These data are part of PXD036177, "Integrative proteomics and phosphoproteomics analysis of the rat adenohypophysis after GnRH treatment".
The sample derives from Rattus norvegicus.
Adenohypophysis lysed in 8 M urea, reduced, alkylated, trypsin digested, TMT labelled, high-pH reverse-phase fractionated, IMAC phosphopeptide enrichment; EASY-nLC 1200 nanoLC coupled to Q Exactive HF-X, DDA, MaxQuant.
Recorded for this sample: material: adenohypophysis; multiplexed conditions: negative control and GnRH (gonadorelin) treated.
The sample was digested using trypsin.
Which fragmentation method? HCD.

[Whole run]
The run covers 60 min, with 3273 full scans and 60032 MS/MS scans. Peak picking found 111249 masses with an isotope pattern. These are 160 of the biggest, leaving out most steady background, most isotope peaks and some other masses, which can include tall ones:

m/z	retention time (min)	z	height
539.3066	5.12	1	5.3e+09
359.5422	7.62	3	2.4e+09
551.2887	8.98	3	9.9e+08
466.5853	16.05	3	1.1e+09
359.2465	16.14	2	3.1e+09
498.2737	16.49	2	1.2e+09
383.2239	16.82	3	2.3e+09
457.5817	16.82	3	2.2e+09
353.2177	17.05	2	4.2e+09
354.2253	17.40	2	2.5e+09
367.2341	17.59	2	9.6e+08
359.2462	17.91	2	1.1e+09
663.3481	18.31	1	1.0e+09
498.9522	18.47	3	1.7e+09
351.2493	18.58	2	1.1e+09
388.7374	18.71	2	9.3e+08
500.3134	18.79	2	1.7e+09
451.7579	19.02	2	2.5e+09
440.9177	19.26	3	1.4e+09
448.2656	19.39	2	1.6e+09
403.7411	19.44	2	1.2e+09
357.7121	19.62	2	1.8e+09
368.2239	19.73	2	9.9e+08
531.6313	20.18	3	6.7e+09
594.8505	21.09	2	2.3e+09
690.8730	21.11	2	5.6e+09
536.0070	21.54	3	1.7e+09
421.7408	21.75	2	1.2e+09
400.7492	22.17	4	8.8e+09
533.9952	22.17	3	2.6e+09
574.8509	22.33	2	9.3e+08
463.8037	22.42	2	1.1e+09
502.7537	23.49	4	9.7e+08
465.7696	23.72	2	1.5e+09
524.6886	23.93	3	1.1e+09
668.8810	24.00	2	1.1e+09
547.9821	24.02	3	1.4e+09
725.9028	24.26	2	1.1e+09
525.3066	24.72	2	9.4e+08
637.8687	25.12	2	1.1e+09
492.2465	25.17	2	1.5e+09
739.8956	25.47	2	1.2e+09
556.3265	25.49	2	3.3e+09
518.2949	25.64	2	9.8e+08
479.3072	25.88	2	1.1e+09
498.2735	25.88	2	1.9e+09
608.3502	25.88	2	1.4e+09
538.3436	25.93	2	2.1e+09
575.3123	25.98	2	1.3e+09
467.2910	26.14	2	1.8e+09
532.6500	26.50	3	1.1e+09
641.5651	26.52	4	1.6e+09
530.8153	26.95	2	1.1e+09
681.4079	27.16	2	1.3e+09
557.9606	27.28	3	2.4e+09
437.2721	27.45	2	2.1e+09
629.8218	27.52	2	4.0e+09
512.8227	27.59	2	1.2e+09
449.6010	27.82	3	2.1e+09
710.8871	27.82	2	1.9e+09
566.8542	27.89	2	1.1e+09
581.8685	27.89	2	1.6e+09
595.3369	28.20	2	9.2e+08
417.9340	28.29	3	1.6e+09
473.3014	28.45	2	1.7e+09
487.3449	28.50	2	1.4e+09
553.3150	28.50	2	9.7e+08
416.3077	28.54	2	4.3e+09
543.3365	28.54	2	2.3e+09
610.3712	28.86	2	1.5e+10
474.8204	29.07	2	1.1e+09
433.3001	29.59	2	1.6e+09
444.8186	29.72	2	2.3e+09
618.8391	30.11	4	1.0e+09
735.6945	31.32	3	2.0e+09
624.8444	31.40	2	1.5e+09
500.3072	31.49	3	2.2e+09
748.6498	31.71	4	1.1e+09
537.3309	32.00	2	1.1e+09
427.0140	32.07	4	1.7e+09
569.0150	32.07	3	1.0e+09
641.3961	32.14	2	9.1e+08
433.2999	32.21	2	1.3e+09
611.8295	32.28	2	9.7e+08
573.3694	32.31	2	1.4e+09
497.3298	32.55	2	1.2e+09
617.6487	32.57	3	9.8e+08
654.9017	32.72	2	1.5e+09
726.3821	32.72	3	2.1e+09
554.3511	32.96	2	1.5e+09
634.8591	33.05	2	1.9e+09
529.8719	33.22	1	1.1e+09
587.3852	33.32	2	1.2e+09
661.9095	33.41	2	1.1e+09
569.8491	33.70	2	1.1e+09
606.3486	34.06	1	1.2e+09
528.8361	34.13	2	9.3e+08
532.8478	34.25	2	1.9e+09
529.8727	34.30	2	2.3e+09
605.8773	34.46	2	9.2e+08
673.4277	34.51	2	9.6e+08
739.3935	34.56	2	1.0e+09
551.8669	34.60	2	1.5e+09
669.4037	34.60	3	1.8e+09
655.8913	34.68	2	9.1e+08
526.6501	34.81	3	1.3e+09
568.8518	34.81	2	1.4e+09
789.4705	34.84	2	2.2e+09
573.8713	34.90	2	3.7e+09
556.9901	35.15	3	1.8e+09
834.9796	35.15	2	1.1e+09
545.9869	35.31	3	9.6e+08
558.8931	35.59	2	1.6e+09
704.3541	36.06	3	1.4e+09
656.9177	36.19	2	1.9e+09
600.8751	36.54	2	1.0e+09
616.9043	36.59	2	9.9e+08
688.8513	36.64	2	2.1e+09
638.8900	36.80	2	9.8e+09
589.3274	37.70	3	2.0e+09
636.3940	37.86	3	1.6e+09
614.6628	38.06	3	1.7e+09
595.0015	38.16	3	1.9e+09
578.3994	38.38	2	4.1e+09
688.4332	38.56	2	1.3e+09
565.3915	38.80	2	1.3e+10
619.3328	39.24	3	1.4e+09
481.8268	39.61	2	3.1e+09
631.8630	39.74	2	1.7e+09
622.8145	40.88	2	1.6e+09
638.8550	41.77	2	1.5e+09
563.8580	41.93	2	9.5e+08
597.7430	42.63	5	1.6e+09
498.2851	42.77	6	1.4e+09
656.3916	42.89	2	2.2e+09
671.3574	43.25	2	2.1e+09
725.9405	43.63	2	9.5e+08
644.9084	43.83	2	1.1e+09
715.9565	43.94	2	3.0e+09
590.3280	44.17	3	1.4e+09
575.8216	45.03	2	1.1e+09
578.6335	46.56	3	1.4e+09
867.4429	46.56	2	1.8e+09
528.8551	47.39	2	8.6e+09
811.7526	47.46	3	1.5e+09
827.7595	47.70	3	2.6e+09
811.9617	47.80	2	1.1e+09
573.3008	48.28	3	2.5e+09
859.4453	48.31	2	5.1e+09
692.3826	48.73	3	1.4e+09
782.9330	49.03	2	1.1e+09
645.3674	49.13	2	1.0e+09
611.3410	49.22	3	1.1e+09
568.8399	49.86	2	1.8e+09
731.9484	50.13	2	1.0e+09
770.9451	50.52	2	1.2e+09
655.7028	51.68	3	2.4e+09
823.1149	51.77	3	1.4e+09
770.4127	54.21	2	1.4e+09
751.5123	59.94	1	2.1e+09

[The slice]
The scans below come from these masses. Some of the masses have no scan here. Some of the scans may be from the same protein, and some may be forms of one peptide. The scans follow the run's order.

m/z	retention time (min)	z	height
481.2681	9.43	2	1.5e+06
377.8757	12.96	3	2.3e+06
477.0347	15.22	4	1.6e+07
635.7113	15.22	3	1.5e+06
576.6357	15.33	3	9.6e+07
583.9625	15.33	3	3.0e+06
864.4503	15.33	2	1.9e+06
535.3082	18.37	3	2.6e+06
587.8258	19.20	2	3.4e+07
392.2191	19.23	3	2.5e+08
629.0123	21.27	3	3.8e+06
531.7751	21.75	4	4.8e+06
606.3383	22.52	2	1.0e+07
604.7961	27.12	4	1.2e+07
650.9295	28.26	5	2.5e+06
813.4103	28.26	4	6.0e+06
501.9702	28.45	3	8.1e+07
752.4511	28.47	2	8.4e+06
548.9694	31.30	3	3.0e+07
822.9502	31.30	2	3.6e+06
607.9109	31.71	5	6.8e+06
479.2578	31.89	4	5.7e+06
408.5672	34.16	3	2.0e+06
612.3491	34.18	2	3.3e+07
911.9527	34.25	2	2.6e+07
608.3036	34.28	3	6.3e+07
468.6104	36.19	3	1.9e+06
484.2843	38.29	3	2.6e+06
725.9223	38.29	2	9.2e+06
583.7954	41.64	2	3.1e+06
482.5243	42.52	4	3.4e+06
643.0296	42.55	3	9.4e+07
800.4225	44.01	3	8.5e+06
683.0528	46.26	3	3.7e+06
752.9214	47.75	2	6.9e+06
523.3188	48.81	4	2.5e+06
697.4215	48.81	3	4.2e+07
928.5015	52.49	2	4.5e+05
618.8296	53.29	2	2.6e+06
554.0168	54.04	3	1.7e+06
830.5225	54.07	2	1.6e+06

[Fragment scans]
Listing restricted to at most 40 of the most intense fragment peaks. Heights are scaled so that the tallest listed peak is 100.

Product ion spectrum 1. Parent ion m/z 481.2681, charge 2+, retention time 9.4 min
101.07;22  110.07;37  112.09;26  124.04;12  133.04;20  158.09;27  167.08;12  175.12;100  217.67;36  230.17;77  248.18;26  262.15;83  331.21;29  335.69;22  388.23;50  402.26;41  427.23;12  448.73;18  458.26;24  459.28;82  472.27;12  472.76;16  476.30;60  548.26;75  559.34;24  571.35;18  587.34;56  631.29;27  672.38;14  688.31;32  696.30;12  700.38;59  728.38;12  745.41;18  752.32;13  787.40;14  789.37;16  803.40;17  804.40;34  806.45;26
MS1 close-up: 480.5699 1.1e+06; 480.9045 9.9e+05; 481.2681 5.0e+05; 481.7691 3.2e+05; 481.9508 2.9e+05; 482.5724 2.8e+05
Peptide candidates: unknown

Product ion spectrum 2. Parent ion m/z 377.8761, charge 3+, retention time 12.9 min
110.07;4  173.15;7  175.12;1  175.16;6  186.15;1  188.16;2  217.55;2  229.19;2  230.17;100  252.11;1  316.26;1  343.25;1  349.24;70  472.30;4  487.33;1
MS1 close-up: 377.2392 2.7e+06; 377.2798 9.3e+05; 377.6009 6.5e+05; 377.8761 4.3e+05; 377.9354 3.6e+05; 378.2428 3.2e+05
Peptide candidates:
1) (+229.16)-LEPVHNHG: 0.30
Source protein: ATP-dependent 6-phosphofructokinase, platelet type (Pfkp, P47860), if the peptide is right
Labelled peaks: 110.07 (H immonium); 230.17 (intact tag); 343.25 (b1); 472.30 (b2)

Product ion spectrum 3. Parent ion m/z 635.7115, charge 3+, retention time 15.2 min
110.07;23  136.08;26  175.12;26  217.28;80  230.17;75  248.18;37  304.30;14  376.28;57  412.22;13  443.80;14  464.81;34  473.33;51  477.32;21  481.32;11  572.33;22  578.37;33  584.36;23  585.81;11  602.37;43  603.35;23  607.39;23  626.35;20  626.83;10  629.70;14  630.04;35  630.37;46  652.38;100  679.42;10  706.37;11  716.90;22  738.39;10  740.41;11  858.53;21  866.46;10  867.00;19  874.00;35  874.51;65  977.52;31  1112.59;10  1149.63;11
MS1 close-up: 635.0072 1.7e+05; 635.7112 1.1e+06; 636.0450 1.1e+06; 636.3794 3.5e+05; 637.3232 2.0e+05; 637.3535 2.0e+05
Peptide candidates:
1) (+229.16)-K(+229.16)ANRPYDEPK(+229.16): 0.90
Source protein: Calretinin (Calb2, P47728)
Labelled peaks: 136.08 (Y immonium); 230.17 (intact tag); 376.28 (y1); 464.81 (b4^2+); 473.33 (y2); 584.36 (y3-H2O); 602.37 (y3); 652.38 (b7^2+); 716.90 (b8^2+); 977.52 (y6)

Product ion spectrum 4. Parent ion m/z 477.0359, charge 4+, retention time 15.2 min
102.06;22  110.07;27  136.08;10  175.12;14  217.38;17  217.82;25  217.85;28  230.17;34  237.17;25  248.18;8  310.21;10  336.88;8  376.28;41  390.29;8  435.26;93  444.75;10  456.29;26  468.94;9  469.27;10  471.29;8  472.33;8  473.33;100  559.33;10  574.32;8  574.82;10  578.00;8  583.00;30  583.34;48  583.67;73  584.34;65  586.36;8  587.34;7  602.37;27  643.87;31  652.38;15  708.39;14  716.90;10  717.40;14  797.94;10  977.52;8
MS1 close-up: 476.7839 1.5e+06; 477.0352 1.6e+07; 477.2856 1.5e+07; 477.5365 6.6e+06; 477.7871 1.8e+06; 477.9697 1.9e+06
Same neutral mass as scan 3, in a different charge state and at about the same time. Recurring here: that scan's b7^2+, b8^2+, y1, y2, y3 and y6.
Peptide candidates:
1) (+229.16)-K(+229.16)ANRPYDEPK(+229.16): 0.99
Source protein: Calretinin (Calb2, P47728)
Labelled peaks: 102.06 (E immonium); 136.08 (Y immonium); 230.17 (intact tag); 237.17 (y2^2+); 310.21 (b4^3+); 376.28 (y1); 435.26 (b7^3+); 473.33 (y2); 586.36 (b6-NH3^2+); 602.37 (y3); 643.87 (b7-NH3^2+); 652.38 (b7^2+); 708.39 (b8-NH3^2+); 716.90 (b8^2+); 717.40 (y4); 977.52 (y6)

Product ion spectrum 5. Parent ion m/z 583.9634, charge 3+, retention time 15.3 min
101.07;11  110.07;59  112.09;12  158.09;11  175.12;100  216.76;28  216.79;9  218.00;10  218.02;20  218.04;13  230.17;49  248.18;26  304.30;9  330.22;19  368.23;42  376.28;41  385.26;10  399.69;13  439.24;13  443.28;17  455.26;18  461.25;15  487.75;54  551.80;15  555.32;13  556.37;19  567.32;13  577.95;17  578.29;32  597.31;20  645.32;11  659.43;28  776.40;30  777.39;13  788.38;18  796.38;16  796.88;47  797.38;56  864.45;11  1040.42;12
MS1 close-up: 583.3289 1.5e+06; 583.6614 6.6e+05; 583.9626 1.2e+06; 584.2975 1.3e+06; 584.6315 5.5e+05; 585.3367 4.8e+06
Peptide candidates:
1) (+229.16)-NVIHGSDSVESAQR and a sodium ion in place of a proton (+21.982 Da), position not fixed by the fragments: 0.40
Source protein: Nucleoside diphosphate kinase (Nme3, A6HCY6), if the peptide is right
Labelled peaks: 101.07 (Q immonium); 110.07 (H immonium); 112.09 (R-NH3 immonium); 158.09 (y1-NH3); 175.12 (y1); 230.17 (intact tag); 443.28 (b2); 461.25 (y4); 487.75 (b7^2+); 556.37 (b3); 577.95 (precursor-H2O^3+); 578.29 (precursor-NH3^3+); 645.32 (b10^2+); 776.40 (y7); 788.38 (b13^2+); 1040.42 (y10-NH3)

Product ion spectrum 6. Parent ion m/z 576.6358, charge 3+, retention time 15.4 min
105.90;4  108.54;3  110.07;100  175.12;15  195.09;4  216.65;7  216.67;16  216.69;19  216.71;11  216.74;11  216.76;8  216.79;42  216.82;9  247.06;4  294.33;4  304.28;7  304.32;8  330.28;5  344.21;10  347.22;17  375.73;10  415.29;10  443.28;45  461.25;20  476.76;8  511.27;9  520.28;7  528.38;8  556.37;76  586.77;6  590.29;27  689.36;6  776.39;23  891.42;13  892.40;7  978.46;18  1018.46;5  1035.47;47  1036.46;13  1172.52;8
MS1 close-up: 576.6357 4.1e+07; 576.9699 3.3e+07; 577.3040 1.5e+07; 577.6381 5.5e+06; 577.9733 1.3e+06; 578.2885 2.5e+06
Peptide candidates:
1) (+229.16)-NVIHGSDSVESAQR: 0.99
Source protein: Nucleoside diphosphate kinase (Nme3, A6HCY6)
Labelled peaks: 110.07 (H immonium); 175.12 (y1); 195.09 (internal-HG); 344.21 (b1); 347.22 (b4^2+); 375.73 (b5^2+); 415.29 (a2); 443.28 (b2); 461.25 (y4); 476.76 (b7^2+); 511.27 (b8-H2O^2+); 520.28 (b8^2+); 528.38 (a3); 556.37 (b3); 586.77 (y11^2+); 590.29 (y5); 689.36 (y6); 776.39 (y7); 891.42 (y8); 978.46 (y9); 1035.47 (y10); 1172.52 (y11)

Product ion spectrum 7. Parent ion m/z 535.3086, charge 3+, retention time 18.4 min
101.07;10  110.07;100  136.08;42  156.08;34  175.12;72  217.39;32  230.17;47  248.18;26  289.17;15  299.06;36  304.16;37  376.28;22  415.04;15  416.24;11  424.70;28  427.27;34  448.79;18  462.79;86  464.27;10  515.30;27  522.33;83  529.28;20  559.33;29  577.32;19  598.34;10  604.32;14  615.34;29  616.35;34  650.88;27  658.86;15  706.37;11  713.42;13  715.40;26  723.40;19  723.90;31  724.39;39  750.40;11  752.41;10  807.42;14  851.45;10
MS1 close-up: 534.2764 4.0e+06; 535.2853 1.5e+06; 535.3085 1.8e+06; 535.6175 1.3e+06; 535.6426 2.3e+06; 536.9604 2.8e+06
Peptide candidates:
1) (+229.16)-TEGSPLK(+229.16)EER: 0.35
Source protein: Zinc finger FYVE domain-containing protein 26 (Zfyve26, D4A8G9), if the peptide is right
Labelled peaks: 175.12 (y1); 230.17 (intact tag); 304.16 (y2); 604.32 (b4); 650.88 (b8^2+); 715.40 (b9^2+)

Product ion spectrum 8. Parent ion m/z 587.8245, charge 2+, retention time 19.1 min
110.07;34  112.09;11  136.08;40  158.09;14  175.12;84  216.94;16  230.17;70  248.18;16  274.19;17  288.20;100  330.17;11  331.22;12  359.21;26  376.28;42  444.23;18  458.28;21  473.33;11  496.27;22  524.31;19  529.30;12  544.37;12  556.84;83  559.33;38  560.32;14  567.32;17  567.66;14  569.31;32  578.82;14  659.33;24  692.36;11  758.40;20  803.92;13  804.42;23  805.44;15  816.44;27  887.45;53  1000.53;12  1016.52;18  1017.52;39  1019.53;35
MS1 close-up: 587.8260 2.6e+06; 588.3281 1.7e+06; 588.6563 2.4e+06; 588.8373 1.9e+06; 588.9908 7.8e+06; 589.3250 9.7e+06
Peptide candidates:
1) (+229.16)-EHYVELR: 0.98
Source protein: Nucleoside diphosphate kinase (Nme3, A6HCY6)
Labelled peaks: 110.07 (H immonium); 112.09 (R-NH3 immonium); 136.08 (Y immonium); 158.09 (y1-NH3); 175.12 (y1); 230.17 (intact tag); 288.20 (y2); 331.22 (a1); 359.21 (b1); 444.23 (b5^2+); 496.27 (b2); 578.82 (precursor-H2O^2+); 659.33 (b3); 758.40 (b4); 816.44 (y6); 887.45 (b5); 1000.53 (b6)

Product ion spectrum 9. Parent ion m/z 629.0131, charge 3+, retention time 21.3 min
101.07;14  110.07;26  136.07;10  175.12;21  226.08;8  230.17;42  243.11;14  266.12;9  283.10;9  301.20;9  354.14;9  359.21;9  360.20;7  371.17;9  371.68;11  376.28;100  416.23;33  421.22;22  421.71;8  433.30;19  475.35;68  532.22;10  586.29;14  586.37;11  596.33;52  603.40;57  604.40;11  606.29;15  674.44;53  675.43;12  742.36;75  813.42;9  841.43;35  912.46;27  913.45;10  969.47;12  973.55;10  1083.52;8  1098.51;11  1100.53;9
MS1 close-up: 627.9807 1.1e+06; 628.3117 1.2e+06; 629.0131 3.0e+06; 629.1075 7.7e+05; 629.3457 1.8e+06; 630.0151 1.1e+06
Peptide candidates:
1) (+229.16)-GEPNN(+0.98)VAGNQAQVK(+229.16): 0.65
2) (+229.16)-GEPN(+0.98)NVAGNQAQVK(+229.16): 0.35
The peaks do not settle the modification site.
Source protein: Peptidyl-prolyl cis-trans isomerase FKBP4 (Fkbp4, Q9QVC8)
Labelled peaks under the best match: 101.07 (Q immonium); 230.17 (intact tag); 243.11 (internal-NQ); 371.17 (internal-AGNQ); 376.28 (y1); 416.23 (b2); 475.35 (y2); 586.37 (y3-NH3); 603.40 (y3); 674.44 (y4); 742.36 (b5); 841.43 (b6); 912.46 (b7)

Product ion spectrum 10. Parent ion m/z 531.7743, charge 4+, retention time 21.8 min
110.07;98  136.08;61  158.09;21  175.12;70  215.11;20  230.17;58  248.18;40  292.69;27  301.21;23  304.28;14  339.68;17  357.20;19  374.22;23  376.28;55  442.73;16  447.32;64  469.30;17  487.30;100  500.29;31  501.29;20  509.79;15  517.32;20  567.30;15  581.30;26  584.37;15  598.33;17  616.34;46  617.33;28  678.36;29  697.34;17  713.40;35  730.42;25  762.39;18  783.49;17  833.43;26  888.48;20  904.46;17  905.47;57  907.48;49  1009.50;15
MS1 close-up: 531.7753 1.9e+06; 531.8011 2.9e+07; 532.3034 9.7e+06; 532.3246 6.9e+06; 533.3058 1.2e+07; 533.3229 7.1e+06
Peptide candidates:
1) (+229.16)-RRDEDM(+15.99)LYSPELAQR: 0.90
Source protein: WW domain-binding protein 11 (Wbp11, Q5PQQ2)
Labelled peaks: 136.08 (Y immonium); 158.09 (y1-NH3); 175.12 (y1); 230.17 (intact tag); 357.20 (y6^2+); 374.22 (y3); 442.73 (b5-NH3^2+); 487.30 (y4); 581.30 (b7^2+); 598.33 (y5-H2O); 616.34 (y5); 697.34 (b9-H2O^2+); 713.40 (y6)

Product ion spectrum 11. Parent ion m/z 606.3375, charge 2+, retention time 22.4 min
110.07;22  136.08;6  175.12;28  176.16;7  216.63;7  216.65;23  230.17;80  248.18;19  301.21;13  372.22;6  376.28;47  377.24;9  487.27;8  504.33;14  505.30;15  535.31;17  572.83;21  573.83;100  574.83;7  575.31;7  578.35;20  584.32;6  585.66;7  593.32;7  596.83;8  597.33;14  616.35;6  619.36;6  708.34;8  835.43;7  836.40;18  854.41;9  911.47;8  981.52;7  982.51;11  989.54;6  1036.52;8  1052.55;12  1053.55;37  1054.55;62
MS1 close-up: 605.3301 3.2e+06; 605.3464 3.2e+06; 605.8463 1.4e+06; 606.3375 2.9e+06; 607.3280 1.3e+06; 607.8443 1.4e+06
Peptide candidates:
1) (+229.16)-AGEFSDK(+229.16): 0.90
Source protein: Tripartite motif-containing protein 26 (Trim26, P62603)
Labelled peaks: 230.17 (intact tag); 301.21 (b1); 376.28 (y1); 487.27 (b3); 597.33 (precursor-H2O^2+); 836.40 (b6); 911.47 (y6)

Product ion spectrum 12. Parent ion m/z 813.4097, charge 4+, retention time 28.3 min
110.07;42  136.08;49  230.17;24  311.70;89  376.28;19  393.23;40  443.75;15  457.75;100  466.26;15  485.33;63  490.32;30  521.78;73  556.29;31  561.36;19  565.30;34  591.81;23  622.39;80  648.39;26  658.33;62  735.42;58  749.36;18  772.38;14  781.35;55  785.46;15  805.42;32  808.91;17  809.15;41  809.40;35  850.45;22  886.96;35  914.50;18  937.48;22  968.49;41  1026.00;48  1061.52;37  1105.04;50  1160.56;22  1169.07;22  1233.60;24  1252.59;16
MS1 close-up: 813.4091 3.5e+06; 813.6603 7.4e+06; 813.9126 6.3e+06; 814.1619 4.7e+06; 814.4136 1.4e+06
Peptide candidates:
1) (+229.16)-AIAHYEQSADYYK(+229.16)GEESN(+0.98)SSANK(+229.16): 0.99
Source protein: Alpha-soluble NSF attachment protein (Napa, P54921)
Labelled peaks: 110.07 (H immonium); 136.08 (Y immonium); 230.17 (intact tag); 311.70 (b4^2+); 376.28 (y1); 393.23 (b5^2+); 457.75 (b6^2+); 485.33 (b3); 490.32 (y2); 521.78 (b7^2+); 556.29 (b8-H2O^2+); 561.36 (y3); 565.30 (b8^2+); 591.81 (b9-H2O^2+); 622.39 (b4); 648.39 (y4); 658.33 (b10^2+); 735.42 (y5); 785.46 (b5); 805.42 (y11^2+); 808.91 (precursor-H2O^4+); 809.15 (precursor-NH3^4+); 809.40 (precursor-NH3^4+ isotope); 850.45 (y6); 886.96 (y12^2+); 914.50 (b6); 937.48 (y7); 968.49 (y13^2+); 1026.00 (y14^2+); 1061.52 (y15^2+); 1105.04 (y16^2+); 1160.56 (y17-NH3^2+); 1169.07 (y17^2+); 1233.60 (y18^2+); 1252.59 (y10)

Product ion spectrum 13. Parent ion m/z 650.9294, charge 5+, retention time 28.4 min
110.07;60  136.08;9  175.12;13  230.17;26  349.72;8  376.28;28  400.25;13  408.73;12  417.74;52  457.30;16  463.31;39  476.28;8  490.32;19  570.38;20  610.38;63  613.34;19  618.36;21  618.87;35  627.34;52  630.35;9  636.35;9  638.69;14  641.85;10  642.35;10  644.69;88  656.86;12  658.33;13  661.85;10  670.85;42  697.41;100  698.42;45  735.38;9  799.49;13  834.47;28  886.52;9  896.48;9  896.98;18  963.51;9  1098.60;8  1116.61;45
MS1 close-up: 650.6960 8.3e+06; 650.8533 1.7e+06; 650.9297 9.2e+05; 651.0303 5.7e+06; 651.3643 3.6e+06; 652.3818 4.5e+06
Peptide candidates:
1) (+229.16)-AIAHYEQSADYYK(+229.16)GEESN(+0.98)SSANK(+229.16): 0.50
2) (+229.16)-AIAHYEQSADYYK(+229.16)GEESNSSANK(+229.16) via the M+1 peak: 0.05
A deamidated peptide is hard to tell from a heavier isotope of the unmodified one.
Source protein: Alpha-soluble NSF attachment protein (Napa, P54921), if the peptide is right
Labelled peaks under the best match: 110.07 (H immonium); 136.08 (Y immonium); 230.17 (intact tag); 376.28 (y1); 490.32 (y2); 658.33 (b10^2+); 896.48 (b6-H2O)

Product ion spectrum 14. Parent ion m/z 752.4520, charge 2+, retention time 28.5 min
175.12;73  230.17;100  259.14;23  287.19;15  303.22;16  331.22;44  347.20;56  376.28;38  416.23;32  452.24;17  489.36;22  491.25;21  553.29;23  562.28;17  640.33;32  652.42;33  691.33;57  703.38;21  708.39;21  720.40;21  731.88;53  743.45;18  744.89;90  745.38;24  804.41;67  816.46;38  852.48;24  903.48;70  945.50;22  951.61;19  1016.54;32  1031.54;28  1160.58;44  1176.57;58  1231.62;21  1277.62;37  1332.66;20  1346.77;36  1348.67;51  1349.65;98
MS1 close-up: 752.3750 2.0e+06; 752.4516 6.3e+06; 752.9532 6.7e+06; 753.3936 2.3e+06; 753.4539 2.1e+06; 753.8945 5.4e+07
Peptide candidates:
1) (+229.16)-GEHSIVYLK(+229.16): 0.99
Source protein: Peptidyl-prolyl cis-trans isomerase FKBP4 (Fkbp4, Q9QVC8)
Labelled peaks: 230.17 (intact tag); 287.19 (b1); 376.28 (y1); 416.23 (b2); 489.36 (y2); 553.29 (b3); 640.33 (b4); 652.42 (y3); 743.45 (precursor-H2O^2+); 852.48 (b6); 951.61 (y6)

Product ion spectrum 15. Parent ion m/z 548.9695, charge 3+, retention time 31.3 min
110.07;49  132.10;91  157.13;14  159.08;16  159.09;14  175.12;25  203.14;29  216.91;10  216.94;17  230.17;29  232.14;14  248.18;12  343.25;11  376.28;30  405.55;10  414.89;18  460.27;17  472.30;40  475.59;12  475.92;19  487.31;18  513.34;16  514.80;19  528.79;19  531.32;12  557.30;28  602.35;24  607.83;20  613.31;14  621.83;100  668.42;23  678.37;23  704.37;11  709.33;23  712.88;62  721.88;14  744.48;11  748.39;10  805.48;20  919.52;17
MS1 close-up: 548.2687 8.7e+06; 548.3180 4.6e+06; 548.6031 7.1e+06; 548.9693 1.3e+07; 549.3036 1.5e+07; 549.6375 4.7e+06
Peptide candidates:
1) (+229.16)-LEPVHNHGELSAI: 0.99
Source protein: ATP-dependent 6-phosphofructokinase, platelet type (Pfkp, P47860)
Labelled peaks: 110.07 (H immonium); 132.10 (y1); 159.08 (internal-SA); 203.14 (y2); 230.17 (intact tag); 343.25 (b1); 460.27 (b6^2+); 472.30 (b2); 528.79 (b7^2+); 557.30 (b8^2+); 613.31 (b9-NH3^2+); 621.83 (b9^2+); 668.42 (b4); 678.37 (b10^2+); 712.88 (b11-H2O^2+); 721.88 (b11^2+); 748.39 (b12-H2O^2+); 805.48 (b5); 919.52 (b6)

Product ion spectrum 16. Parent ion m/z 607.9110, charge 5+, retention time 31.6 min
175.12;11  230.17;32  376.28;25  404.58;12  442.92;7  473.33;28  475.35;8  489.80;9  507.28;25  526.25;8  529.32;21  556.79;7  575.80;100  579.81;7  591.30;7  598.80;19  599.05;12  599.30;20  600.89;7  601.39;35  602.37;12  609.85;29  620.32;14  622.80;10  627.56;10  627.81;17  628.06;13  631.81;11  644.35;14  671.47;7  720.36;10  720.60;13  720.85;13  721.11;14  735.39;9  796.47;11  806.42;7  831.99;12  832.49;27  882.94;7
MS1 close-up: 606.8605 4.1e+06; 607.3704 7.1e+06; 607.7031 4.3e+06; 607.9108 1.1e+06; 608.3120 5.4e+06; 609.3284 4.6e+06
Peptide candidates: unknown

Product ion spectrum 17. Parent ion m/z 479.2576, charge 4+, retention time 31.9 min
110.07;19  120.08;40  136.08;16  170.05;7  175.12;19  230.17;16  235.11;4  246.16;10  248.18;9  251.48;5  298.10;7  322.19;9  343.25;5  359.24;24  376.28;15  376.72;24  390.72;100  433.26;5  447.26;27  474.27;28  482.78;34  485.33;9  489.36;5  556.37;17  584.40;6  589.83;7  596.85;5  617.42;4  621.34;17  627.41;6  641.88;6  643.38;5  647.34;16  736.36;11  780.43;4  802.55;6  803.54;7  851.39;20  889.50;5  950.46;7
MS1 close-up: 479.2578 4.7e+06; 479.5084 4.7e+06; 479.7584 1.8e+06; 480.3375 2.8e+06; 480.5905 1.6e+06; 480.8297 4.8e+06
Peptide candidates:
1) (+229.16)-RGEAHLAVN(+0.98)DFDLAR: 0.99
Source protein: Peptidyl-prolyl cis-trans isomerase FKBP4 (Fkbp4, Q9QVC8)
Labelled peaks: 110.07 (H immonium); 120.08 (F immonium); 175.12 (y1); 230.17 (intact tag); 246.16 (y2); 322.19 (b4^2+); 359.24 (y3); 390.72 (b5^2+); 447.26 (b6^2+); 474.27 (y4); 482.78 (b7^2+); 589.83 (b9^2+); 621.34 (y5); 643.38 (b4); 647.34 (b10^2+); 736.36 (y6); 780.43 (b5); 851.39 (y7); 950.46 (y8)

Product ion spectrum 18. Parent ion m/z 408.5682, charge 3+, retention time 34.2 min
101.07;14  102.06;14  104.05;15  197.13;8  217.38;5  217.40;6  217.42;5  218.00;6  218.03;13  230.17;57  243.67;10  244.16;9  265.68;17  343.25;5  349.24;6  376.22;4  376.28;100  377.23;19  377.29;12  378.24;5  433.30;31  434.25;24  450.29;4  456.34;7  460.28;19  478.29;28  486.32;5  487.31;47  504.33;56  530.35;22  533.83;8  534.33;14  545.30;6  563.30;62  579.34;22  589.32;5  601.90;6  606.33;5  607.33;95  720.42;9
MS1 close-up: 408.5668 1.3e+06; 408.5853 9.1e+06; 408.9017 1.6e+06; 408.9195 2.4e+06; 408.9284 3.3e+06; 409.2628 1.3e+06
Peptide candidates:
1) (+229.16)-FADMPGK(+229.16): 0.98
Source protein: WW domain-binding protein 11 (Wbp11, Q5PQQ2)
Labelled peaks: 104.05 (M immonium); 230.17 (intact tag); 265.68 (y3^2+); 349.24 (a1); 376.28 (y1); 433.30 (y2); 530.35 (y3); 545.30 (b3-H2O); 563.30 (b3)

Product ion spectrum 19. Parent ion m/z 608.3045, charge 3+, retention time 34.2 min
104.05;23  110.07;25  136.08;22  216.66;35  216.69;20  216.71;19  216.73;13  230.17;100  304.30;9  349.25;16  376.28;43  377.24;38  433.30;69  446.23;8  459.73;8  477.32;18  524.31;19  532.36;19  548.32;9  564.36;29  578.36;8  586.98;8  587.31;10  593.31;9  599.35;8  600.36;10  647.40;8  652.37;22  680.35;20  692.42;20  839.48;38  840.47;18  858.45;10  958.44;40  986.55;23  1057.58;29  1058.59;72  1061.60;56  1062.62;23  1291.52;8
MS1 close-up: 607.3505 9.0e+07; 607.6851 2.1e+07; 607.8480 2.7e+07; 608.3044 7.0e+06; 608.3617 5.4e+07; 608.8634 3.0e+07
Peptide candidates:
1) (+229.16)-YEASYDMSDVGK(+229.16): 0.99
Source protein: ATP-dependent 6-phosphofructokinase, platelet type (Pfkp, P47860)
Labelled peaks: 104.05 (M immonium); 136.08 (Y immonium); 230.17 (intact tag); 376.28 (y1); 433.30 (y2); 532.36 (y3); 593.31 (b3); 647.40 (y4); 680.35 (b4); 958.44 (b6); 1291.52 (b9)

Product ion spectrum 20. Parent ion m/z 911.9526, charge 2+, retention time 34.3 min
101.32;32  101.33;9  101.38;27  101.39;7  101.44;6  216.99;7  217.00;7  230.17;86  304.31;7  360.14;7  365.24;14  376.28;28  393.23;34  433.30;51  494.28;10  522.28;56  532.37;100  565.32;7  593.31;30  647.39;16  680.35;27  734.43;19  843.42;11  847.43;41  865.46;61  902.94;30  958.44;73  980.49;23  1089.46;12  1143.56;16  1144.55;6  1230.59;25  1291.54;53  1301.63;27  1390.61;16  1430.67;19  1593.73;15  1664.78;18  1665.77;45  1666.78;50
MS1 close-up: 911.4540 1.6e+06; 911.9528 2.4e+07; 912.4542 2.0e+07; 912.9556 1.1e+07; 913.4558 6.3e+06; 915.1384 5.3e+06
Same neutral mass as scan 19, at another charge and at about the same time. Recurring here: scan 19's b3, b4, b6, b9, y1, y2, y3 and y4.
Peptide candidates:
1) (+229.16)-YEASYDMSDVGK(+229.16): 0.99
Source protein: ATP-dependent 6-phosphofructokinase, platelet type (Pfkp, P47860)
Labelled peaks: 230.17 (intact tag); 365.24 (a1); 376.28 (y1); 393.23 (b1); 433.30 (y2); 494.28 (a2); 522.28 (b2); 532.37 (y3); 565.32 (a3); 593.31 (b3); 647.39 (y4); 680.35 (b4); 734.43 (y5); 865.46 (y6); 902.94 (precursor-H2O^2+); 958.44 (b6); 980.49 (y7); 1143.56 (y8); 1230.59 (y9); 1291.54 (b9); 1301.63 (y10); 1390.61 (b10); 1430.67 (y11)

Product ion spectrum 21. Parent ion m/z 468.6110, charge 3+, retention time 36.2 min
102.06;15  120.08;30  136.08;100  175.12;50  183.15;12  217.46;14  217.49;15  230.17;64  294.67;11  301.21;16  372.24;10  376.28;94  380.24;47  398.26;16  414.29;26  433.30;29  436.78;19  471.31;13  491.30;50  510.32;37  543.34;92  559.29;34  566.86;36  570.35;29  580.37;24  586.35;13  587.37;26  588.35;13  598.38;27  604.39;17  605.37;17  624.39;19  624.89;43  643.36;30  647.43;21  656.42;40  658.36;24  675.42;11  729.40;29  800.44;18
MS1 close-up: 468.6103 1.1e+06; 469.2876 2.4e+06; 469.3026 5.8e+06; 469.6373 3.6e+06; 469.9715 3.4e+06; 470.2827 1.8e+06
Peptide candidates:
1) (+229.16)-VDDVAALDK(+229.16): 0.99
Source protein: Glycogen phosphorylase, liver form (Pygl, P09811)
Labelled peaks: 230.17 (intact tag); 376.28 (y1); 491.30 (y2); 559.29 (b3); 604.39 (y3); 658.36 (b4); 675.42 (y4); 729.40 (b5); 800.44 (b6)

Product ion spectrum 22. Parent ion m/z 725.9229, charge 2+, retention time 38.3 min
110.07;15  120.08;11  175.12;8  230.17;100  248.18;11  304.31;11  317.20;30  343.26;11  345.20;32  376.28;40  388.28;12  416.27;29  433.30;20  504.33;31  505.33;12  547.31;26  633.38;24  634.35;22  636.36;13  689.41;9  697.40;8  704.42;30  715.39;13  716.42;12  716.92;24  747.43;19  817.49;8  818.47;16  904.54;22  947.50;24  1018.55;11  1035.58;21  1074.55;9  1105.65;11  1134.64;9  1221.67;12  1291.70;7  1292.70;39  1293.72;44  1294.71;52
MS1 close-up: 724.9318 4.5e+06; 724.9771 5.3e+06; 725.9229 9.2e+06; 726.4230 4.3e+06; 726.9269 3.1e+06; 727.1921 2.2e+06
Peptide candidates:
1) (+229.16)-SVMSLAEAGK(+229.16): 0.99
Source protein: Calretinin (Calb2, P47728)
Labelled peaks: 230.17 (intact tag); 317.20 (b1); 376.28 (y1); 388.28 (a2); 416.27 (b2); 433.30 (y2); 504.33 (y3); 547.31 (b3); 633.38 (y4); 634.35 (b4); 704.42 (y5); 716.92 (precursor-H2O^2+); 747.43 (b5); 817.49 (y6); 818.47 (b6); 904.54 (y7); 947.50 (b7); 1018.55 (b8); 1035.58 (y8); 1134.64 (y9)

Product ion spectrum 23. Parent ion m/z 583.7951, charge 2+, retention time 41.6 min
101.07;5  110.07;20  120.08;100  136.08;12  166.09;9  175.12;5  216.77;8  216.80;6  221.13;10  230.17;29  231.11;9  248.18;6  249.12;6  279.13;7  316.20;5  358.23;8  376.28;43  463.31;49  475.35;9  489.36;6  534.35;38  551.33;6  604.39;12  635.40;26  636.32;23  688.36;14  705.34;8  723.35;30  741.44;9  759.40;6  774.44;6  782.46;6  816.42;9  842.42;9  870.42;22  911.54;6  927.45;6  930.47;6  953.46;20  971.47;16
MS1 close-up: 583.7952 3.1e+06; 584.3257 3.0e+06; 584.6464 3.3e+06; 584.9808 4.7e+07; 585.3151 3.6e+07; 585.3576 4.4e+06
Peptide candidates:
1) (+229.16)-NWSAAGNAF: 0.75
Source protein: Alpha-soluble NSF attachment protein (Napa, P54921) (or a close relative), if the peptide is right
Labelled peaks: 120.08 (F immonium); 166.09 (y1); 230.17 (intact tag); 688.36 (b4); 759.40 (b5); 816.42 (b6); 930.47 (b7)

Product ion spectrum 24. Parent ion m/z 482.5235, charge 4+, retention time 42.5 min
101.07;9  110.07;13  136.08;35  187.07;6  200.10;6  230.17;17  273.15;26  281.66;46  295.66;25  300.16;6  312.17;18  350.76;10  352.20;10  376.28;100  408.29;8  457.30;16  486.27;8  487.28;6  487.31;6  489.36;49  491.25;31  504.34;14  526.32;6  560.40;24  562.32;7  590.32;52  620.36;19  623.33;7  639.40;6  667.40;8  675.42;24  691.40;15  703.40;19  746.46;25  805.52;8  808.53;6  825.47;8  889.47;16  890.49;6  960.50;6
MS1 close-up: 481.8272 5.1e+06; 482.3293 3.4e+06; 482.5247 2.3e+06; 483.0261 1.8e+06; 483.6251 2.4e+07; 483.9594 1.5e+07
Peptide candidates:
1) (+229.16)-VAGYAAQLEQYQK(+229.16): 0.99
Source protein: Alpha-soluble NSF attachment protein (Napa, P54921)
Labelled peaks: 101.07 (Q immonium); 136.08 (Y immonium); 230.17 (intact tag); 376.28 (y1); 457.30 (b3); 487.31 (y2-NH3); 504.34 (y2); 620.36 (b4); 667.40 (y3); 691.40 (b5); 890.49 (b7)

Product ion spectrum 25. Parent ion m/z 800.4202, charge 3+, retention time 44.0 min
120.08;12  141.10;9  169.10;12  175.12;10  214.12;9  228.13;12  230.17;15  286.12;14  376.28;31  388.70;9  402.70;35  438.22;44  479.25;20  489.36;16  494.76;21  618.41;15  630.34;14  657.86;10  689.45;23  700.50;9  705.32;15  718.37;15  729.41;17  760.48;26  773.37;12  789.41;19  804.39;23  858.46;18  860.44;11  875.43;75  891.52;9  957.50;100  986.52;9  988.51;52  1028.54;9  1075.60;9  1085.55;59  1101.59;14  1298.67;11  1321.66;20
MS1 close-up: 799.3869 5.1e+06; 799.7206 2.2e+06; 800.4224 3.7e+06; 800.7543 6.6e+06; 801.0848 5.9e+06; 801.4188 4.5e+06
Peptide candidates:
1) (+229.16)-SNC(+57.02)NVAIINVGAPAAGMNAAVR: 0.99
Source protein: ATP-dependent 6-phosphofructokinase, platelet type (Pfkp, P47860)
Labelled peaks: 141.10 (internal-AP-CO); 169.10 (internal-AP); 175.12 (y1); 214.12 (internal-NV); 228.13 (internal-IN); 230.17 (intact tag); 479.25 (y10^2+); 705.32 (b4); 718.37 (y7); 789.41 (y8); 804.39 (b5); 860.44 (y9); 875.43 (b6); 957.50 (y10); 988.51 (b7); 1028.54 (y11); 1085.55 (y12); 1101.59 (b8); 1298.67 (y14)

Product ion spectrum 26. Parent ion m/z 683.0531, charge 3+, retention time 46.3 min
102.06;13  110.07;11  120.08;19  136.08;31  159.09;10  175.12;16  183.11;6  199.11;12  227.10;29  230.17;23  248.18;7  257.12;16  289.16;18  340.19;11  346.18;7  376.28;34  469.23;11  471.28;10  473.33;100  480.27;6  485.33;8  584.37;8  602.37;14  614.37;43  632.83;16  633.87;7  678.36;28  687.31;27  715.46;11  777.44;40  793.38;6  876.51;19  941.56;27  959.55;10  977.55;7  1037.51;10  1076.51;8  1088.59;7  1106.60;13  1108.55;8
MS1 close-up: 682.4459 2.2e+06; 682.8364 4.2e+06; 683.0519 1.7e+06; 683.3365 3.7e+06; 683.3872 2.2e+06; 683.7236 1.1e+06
Peptide candidates:
1) (+229.16)-AALEYVTEPELEPK(+229.16): 0.99
Source protein: Kinase non-catalytic C-lobe domain-containing protein 1 (Kndc1, D4A8Q2)
Labelled peaks: 102.06 (E immonium); 136.08 (Y immonium); 199.11 (internal-EP-CO); 227.10 (internal-EP); 230.17 (intact tag); 340.19 (internal-PEL); 376.28 (y1); 469.23 (internal-EPEL); 471.28 (y6^2+); 473.33 (y2); 485.33 (b3); 584.37 (y3-H2O); 602.37 (y3); 614.37 (b4); 715.46 (y4); 777.44 (b5); 876.51 (b6); 941.56 (y6); 959.55 (b7-H2O); 977.55 (b7); 1088.59 (b8-H2O); 1106.60 (b8)

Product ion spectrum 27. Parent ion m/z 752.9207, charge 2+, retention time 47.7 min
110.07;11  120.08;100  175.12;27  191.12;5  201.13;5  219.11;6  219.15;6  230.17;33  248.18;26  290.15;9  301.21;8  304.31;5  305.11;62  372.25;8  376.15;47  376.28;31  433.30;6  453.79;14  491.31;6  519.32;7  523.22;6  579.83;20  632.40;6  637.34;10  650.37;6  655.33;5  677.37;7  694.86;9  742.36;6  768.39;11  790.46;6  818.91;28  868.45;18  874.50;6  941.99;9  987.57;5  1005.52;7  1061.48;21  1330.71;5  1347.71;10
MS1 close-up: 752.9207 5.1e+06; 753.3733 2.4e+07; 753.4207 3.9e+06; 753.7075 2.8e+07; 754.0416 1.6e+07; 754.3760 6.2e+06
Peptide candidates:
1) (+229.16)-AAFLQNLVEDR: 0.99
Source protein: SEC24 homolog A, COPII coat complex component (Sec24a, D3ZZA8)
Labelled peaks: 120.08 (F immonium); 175.12 (y1); 230.17 (intact tag); 290.15 (y2); 301.21 (b1); 372.25 (b2); 491.31 (a3); 519.32 (b3); 632.40 (b4); 874.50 (b6); 987.57 (b7); 1330.71 (b10)

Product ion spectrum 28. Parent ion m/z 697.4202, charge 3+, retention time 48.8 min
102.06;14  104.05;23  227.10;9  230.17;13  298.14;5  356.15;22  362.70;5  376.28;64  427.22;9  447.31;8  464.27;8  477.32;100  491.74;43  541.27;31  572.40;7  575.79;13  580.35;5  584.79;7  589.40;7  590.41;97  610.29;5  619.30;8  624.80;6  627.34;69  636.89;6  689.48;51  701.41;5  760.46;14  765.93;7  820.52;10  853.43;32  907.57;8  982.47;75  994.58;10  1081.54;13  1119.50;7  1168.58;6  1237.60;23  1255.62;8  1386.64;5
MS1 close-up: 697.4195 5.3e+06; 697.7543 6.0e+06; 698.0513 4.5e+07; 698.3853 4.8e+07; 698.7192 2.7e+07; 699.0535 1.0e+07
Peptide candidates:
1) (+229.16)-K(+229.16)EWSGLLEELAK(+229.16): 0.90
Source protein: ATP-dependent 6-phosphofructokinase, platelet type (Pfkp, P47860)
Labelled peaks: 102.06 (E immonium); 230.17 (intact tag); 376.28 (y1); 447.31 (y2); 580.35 (b6^2+); 636.89 (b7^2+); 701.41 (b8^2+); 765.93 (b9^2+)

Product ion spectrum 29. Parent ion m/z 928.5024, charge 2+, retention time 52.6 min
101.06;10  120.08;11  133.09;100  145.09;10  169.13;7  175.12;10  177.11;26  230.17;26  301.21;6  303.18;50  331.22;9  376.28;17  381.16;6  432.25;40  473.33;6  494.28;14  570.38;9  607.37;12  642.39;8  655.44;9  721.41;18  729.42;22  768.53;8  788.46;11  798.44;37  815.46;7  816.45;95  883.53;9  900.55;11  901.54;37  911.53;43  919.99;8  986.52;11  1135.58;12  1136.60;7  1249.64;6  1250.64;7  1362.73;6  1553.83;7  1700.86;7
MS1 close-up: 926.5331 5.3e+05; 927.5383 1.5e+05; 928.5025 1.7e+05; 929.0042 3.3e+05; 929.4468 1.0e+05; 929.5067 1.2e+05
Peptide candidates:
1) (+229.16)-TYINPFVNFLDQR: 0.99
Source protein: SEC24 homolog A, COPII coat complex component (Sec24a, D3ZZA8)
Labelled peaks: 120.08 (F immonium); 175.12 (y1); 230.17 (intact tag); 303.18 (y2); 331.22 (b1); 494.28 (b2); 607.37 (b3); 721.41 (b4); 919.99 (precursor-NH3^2+); 1135.58 (y9); 1249.64 (y10); 1250.64 (y10 isotope); 1362.73 (y11); 1553.83 (b11)

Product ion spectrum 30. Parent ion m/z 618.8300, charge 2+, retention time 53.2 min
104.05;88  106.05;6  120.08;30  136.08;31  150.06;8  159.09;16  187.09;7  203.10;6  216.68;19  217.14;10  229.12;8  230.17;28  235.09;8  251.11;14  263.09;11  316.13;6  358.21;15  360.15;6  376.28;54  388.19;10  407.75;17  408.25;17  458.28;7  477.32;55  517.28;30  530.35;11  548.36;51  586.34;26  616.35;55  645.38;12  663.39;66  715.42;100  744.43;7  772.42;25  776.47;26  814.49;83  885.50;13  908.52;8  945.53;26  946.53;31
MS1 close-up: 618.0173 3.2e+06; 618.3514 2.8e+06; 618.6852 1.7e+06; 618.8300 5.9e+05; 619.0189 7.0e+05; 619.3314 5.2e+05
Peptide candidates:
1) (+229.16)-LDQWLTTM: 0.80
Source protein: Alpha-soluble NSF attachment protein (Napa, P54921) (or a close relative), if the peptide is right
Labelled peaks: 104.05 (M immonium); 150.06 (y1); 159.09 (W immonium); 230.17 (intact tag); 251.11 (y2); 458.28 (b2); 586.34 (b3); 744.43 (a4); 772.42 (b4); 885.50 (b5)

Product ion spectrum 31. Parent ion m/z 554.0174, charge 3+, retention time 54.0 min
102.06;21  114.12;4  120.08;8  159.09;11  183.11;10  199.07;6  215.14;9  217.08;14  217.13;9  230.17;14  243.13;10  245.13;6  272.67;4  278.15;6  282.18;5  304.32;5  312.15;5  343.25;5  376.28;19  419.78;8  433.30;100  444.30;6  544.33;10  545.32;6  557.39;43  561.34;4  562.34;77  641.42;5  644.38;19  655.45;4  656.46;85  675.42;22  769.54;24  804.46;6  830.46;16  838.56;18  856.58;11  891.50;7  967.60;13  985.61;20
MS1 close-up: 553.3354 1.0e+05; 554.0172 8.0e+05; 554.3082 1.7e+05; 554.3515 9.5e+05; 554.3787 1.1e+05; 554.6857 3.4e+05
Peptide candidates:
1) (+229.16)-LTLVISELEGK(+229.16): 0.99
Source protein: Tripartite motif-containing protein 26 (Trim26, P62603)
Labelled peaks: 102.06 (E immonium); 199.07 (internal-SE-H2O); 215.14 (internal-TL); 217.08 (internal-SE); 230.17 (intact tag); 243.13 (internal-EL); 272.67 (y3-H2O^2+); 343.25 (b1); 376.28 (y1); 433.30 (y2); 444.30 (b2); 544.33 (y3-H2O); 545.32 (y3-NH3); 557.39 (b3); 562.34 (y3); 656.46 (b4); 675.42 (y4); 769.54 (b5); 804.46 (y5); 838.56 (b6-H2O); 856.58 (b6); 891.50 (y6); 967.60 (b7-H2O); 985.61 (b7)

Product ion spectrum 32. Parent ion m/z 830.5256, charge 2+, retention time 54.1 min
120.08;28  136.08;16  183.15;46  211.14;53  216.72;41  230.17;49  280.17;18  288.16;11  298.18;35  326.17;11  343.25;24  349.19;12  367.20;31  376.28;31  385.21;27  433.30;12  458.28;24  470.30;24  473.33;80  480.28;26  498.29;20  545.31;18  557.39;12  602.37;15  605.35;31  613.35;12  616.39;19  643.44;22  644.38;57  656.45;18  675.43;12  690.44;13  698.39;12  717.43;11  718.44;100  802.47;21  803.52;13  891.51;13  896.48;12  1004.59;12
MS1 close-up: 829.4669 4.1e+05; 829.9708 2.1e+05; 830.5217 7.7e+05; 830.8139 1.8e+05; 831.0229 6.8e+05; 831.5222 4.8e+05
Same neutral mass as scan 31, at another charge and at about the same time. Shared peaks include scan 31's b1, b3, b4, y1, y2, y4 and y6.
Peptide candidates:
1) (+229.16)-LTLVISELEGK(+229.16): 0.90
Source protein: Tripartite motif-containing protein 26 (Trim26, P62603)
Labelled peaks: 230.17 (intact tag); 343.25 (b1); 376.28 (y1); 433.30 (y2); 545.31 (y3-NH3); 557.39 (b3); 656.45 (b4); 675.43 (y4); 891.51 (y6); 1004.59 (y7)

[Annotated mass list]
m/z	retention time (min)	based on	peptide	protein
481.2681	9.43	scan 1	unlabelled	-
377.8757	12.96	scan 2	(+229.16)-LEPVHNHG (only a guess)	Pfkp, if the peptide is right
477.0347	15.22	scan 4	(+229.16)-K(+229.16)ANRPYDEPK(+229.16)	Calb2
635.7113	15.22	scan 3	(+229.16)-K(+229.16)ANRPYDEPK(+229.16)	Calb2
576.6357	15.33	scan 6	(+229.16)-NVIHGSDSVESAQR	Nme3
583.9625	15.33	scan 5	(+229.16)-NVIHGSDSVESAQR with a sodium ion in place of a proton (+21.982 Da) (unlocalised) (only a guess)	Nme3, if the peptide is right
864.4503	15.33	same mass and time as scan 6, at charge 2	(+229.16)-NVIHGSDSVESAQR	Nme3
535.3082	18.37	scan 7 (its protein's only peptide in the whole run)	(+229.16)-TEGSPLK(+229.16)EER (only a guess)	Zfyve26, if the peptide is right (rests on one peptide)
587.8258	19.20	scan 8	(+229.16)-EHYVELR	Nme3
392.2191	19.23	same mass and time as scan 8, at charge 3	(+229.16)-EHYVELR	Nme3
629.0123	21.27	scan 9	(+229.16)-GEPNN(+0.98)VAGNQAQVK(+229.16) (site uncertain)	Fkbp4
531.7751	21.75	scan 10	(+229.16)-RRDEDM(+15.99)LYSPELAQR	Wbp11
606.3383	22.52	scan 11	(+229.16)-AGEFSDK(+229.16)	Trim26
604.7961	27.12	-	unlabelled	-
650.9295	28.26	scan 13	(+229.16)-AIAHYEQSADYYK(+229.16)GEESN(+0.98)SSANK(+229.16) (only a guess)	Napa, if the peptide is right
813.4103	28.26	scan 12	(+229.16)-AIAHYEQSADYYK(+229.16)GEESN(+0.98)SSANK(+229.16)	Napa
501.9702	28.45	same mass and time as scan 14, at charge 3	(+229.16)-GEHSIVYLK(+229.16)	Fkbp4
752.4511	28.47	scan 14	(+229.16)-GEHSIVYLK(+229.16)	Fkbp4
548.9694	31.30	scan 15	(+229.16)-LEPVHNHGELSAI	Pfkp
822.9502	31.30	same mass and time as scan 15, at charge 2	(+229.16)-LEPVHNHGELSAI	Pfkp
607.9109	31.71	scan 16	unlabelled	-
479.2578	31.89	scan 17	(+229.16)-RGEAHLAVN(+0.98)DFDLAR	Fkbp4
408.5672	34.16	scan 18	(+229.16)-FADMPGK(+229.16)	Wbp11
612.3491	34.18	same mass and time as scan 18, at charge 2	(+229.16)-FADMPGK(+229.16)	Wbp11
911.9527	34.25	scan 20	(+229.16)-YEASYDMSDVGK(+229.16)	Pfkp
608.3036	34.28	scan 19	(+229.16)-YEASYDMSDVGK(+229.16)	Pfkp
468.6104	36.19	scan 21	(+229.16)-VDDVAALDK(+229.16)	Pygl
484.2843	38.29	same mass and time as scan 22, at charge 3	(+229.16)-SVMSLAEAGK(+229.16)	Calb2
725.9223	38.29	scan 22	(+229.16)-SVMSLAEAGK(+229.16)	Calb2
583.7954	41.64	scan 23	(+229.16)-NWSAAGNAF (uncertain)	Napa (or a close relative), if the peptide is right
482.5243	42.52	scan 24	(+229.16)-VAGYAAQLEQYQK(+229.16)	Napa
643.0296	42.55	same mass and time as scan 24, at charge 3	(+229.16)-VAGYAAQLEQYQK(+229.16)	Napa
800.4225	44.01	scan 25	(+229.16)-SNC(+57.02)NVAIINVGAPAAGMNAAVR	Pfkp
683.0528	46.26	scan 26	(+229.16)-AALEYVTEPELEPK(+229.16)	Kndc1
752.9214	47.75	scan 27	(+229.16)-AAFLQNLVEDR	Sec24a
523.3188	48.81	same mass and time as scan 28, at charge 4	(+229.16)-K(+229.16)EWSGLLEELAK(+229.16)	Pfkp
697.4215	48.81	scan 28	(+229.16)-K(+229.16)EWSGLLEELAK(+229.16)	Pfkp
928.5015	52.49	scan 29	(+229.16)-TYINPFVNFLDQR	Sec24a
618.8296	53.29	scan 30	(+229.16)-LDQWLTTM (uncertain)	Napa (or a close relative), if the peptide is right
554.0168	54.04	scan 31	(+229.16)-LTLVISELEGK(+229.16)	Trim26
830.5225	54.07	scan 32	(+229.16)-LTLVISELEGK(+229.16)	Trim26

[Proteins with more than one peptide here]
- Scans 3, 4 and 22: 2 peptides of Calretinin (Calb2, P47728). These scans cover residues 142-151 and 246-255 of its 271 residues.
- Scans 6 and 8: 2 peptides of Nucleoside diphosphate kinase (Nme3, A6HCY6). These scans cover residues 67-73 and 132-145 of its 169 residues. Scan 5 may belong here too.
- Scans 9, 14 and 17: 3 peptides of Peptidyl-prolyl cis-trans isomerase FKBP4 (Fkbp4, Q9QVC8). These scans cover residues 214-222, 359-373 and 442-455 of its 458 residues.
- Scans 10 and 18: 2 peptides of WW domain-binding protein 11 (Wbp11, Q5PQQ2). These scans cover residues 229-243 and 310-316 of its 641 residues.
- Scans 11, 31 and 32: 2 peptides of Tripartite motif-containing protein 26 (Trim26, P62603). These scans cover residues 235-245 and 286-292 of its 542 residues.
- Scans 12 and 24: 2 peptides of Alpha-soluble NSF attachment protein (Napa, P54921). These scans cover residues 141-163 and 168-180 of its 295 residues. Scans 13, 23 and 30 may belong here too.
- Scans 15, 19, 20, 25 and 28: 4 peptides of ATP-dependent 6-phosphofructokinase, platelet type (Pfkp, P47860). These scans cover residues 139-150, 409-430 and 764-788 of its 788 residues. Scan 2 may belong here too.
- Scans 27 and 29: 2 peptides of SEC24 homolog A, COPII coat complex component (Sec24a, D3ZZA8). These scans cover residues 432-444 and 1059-1069 of its 1089 residues.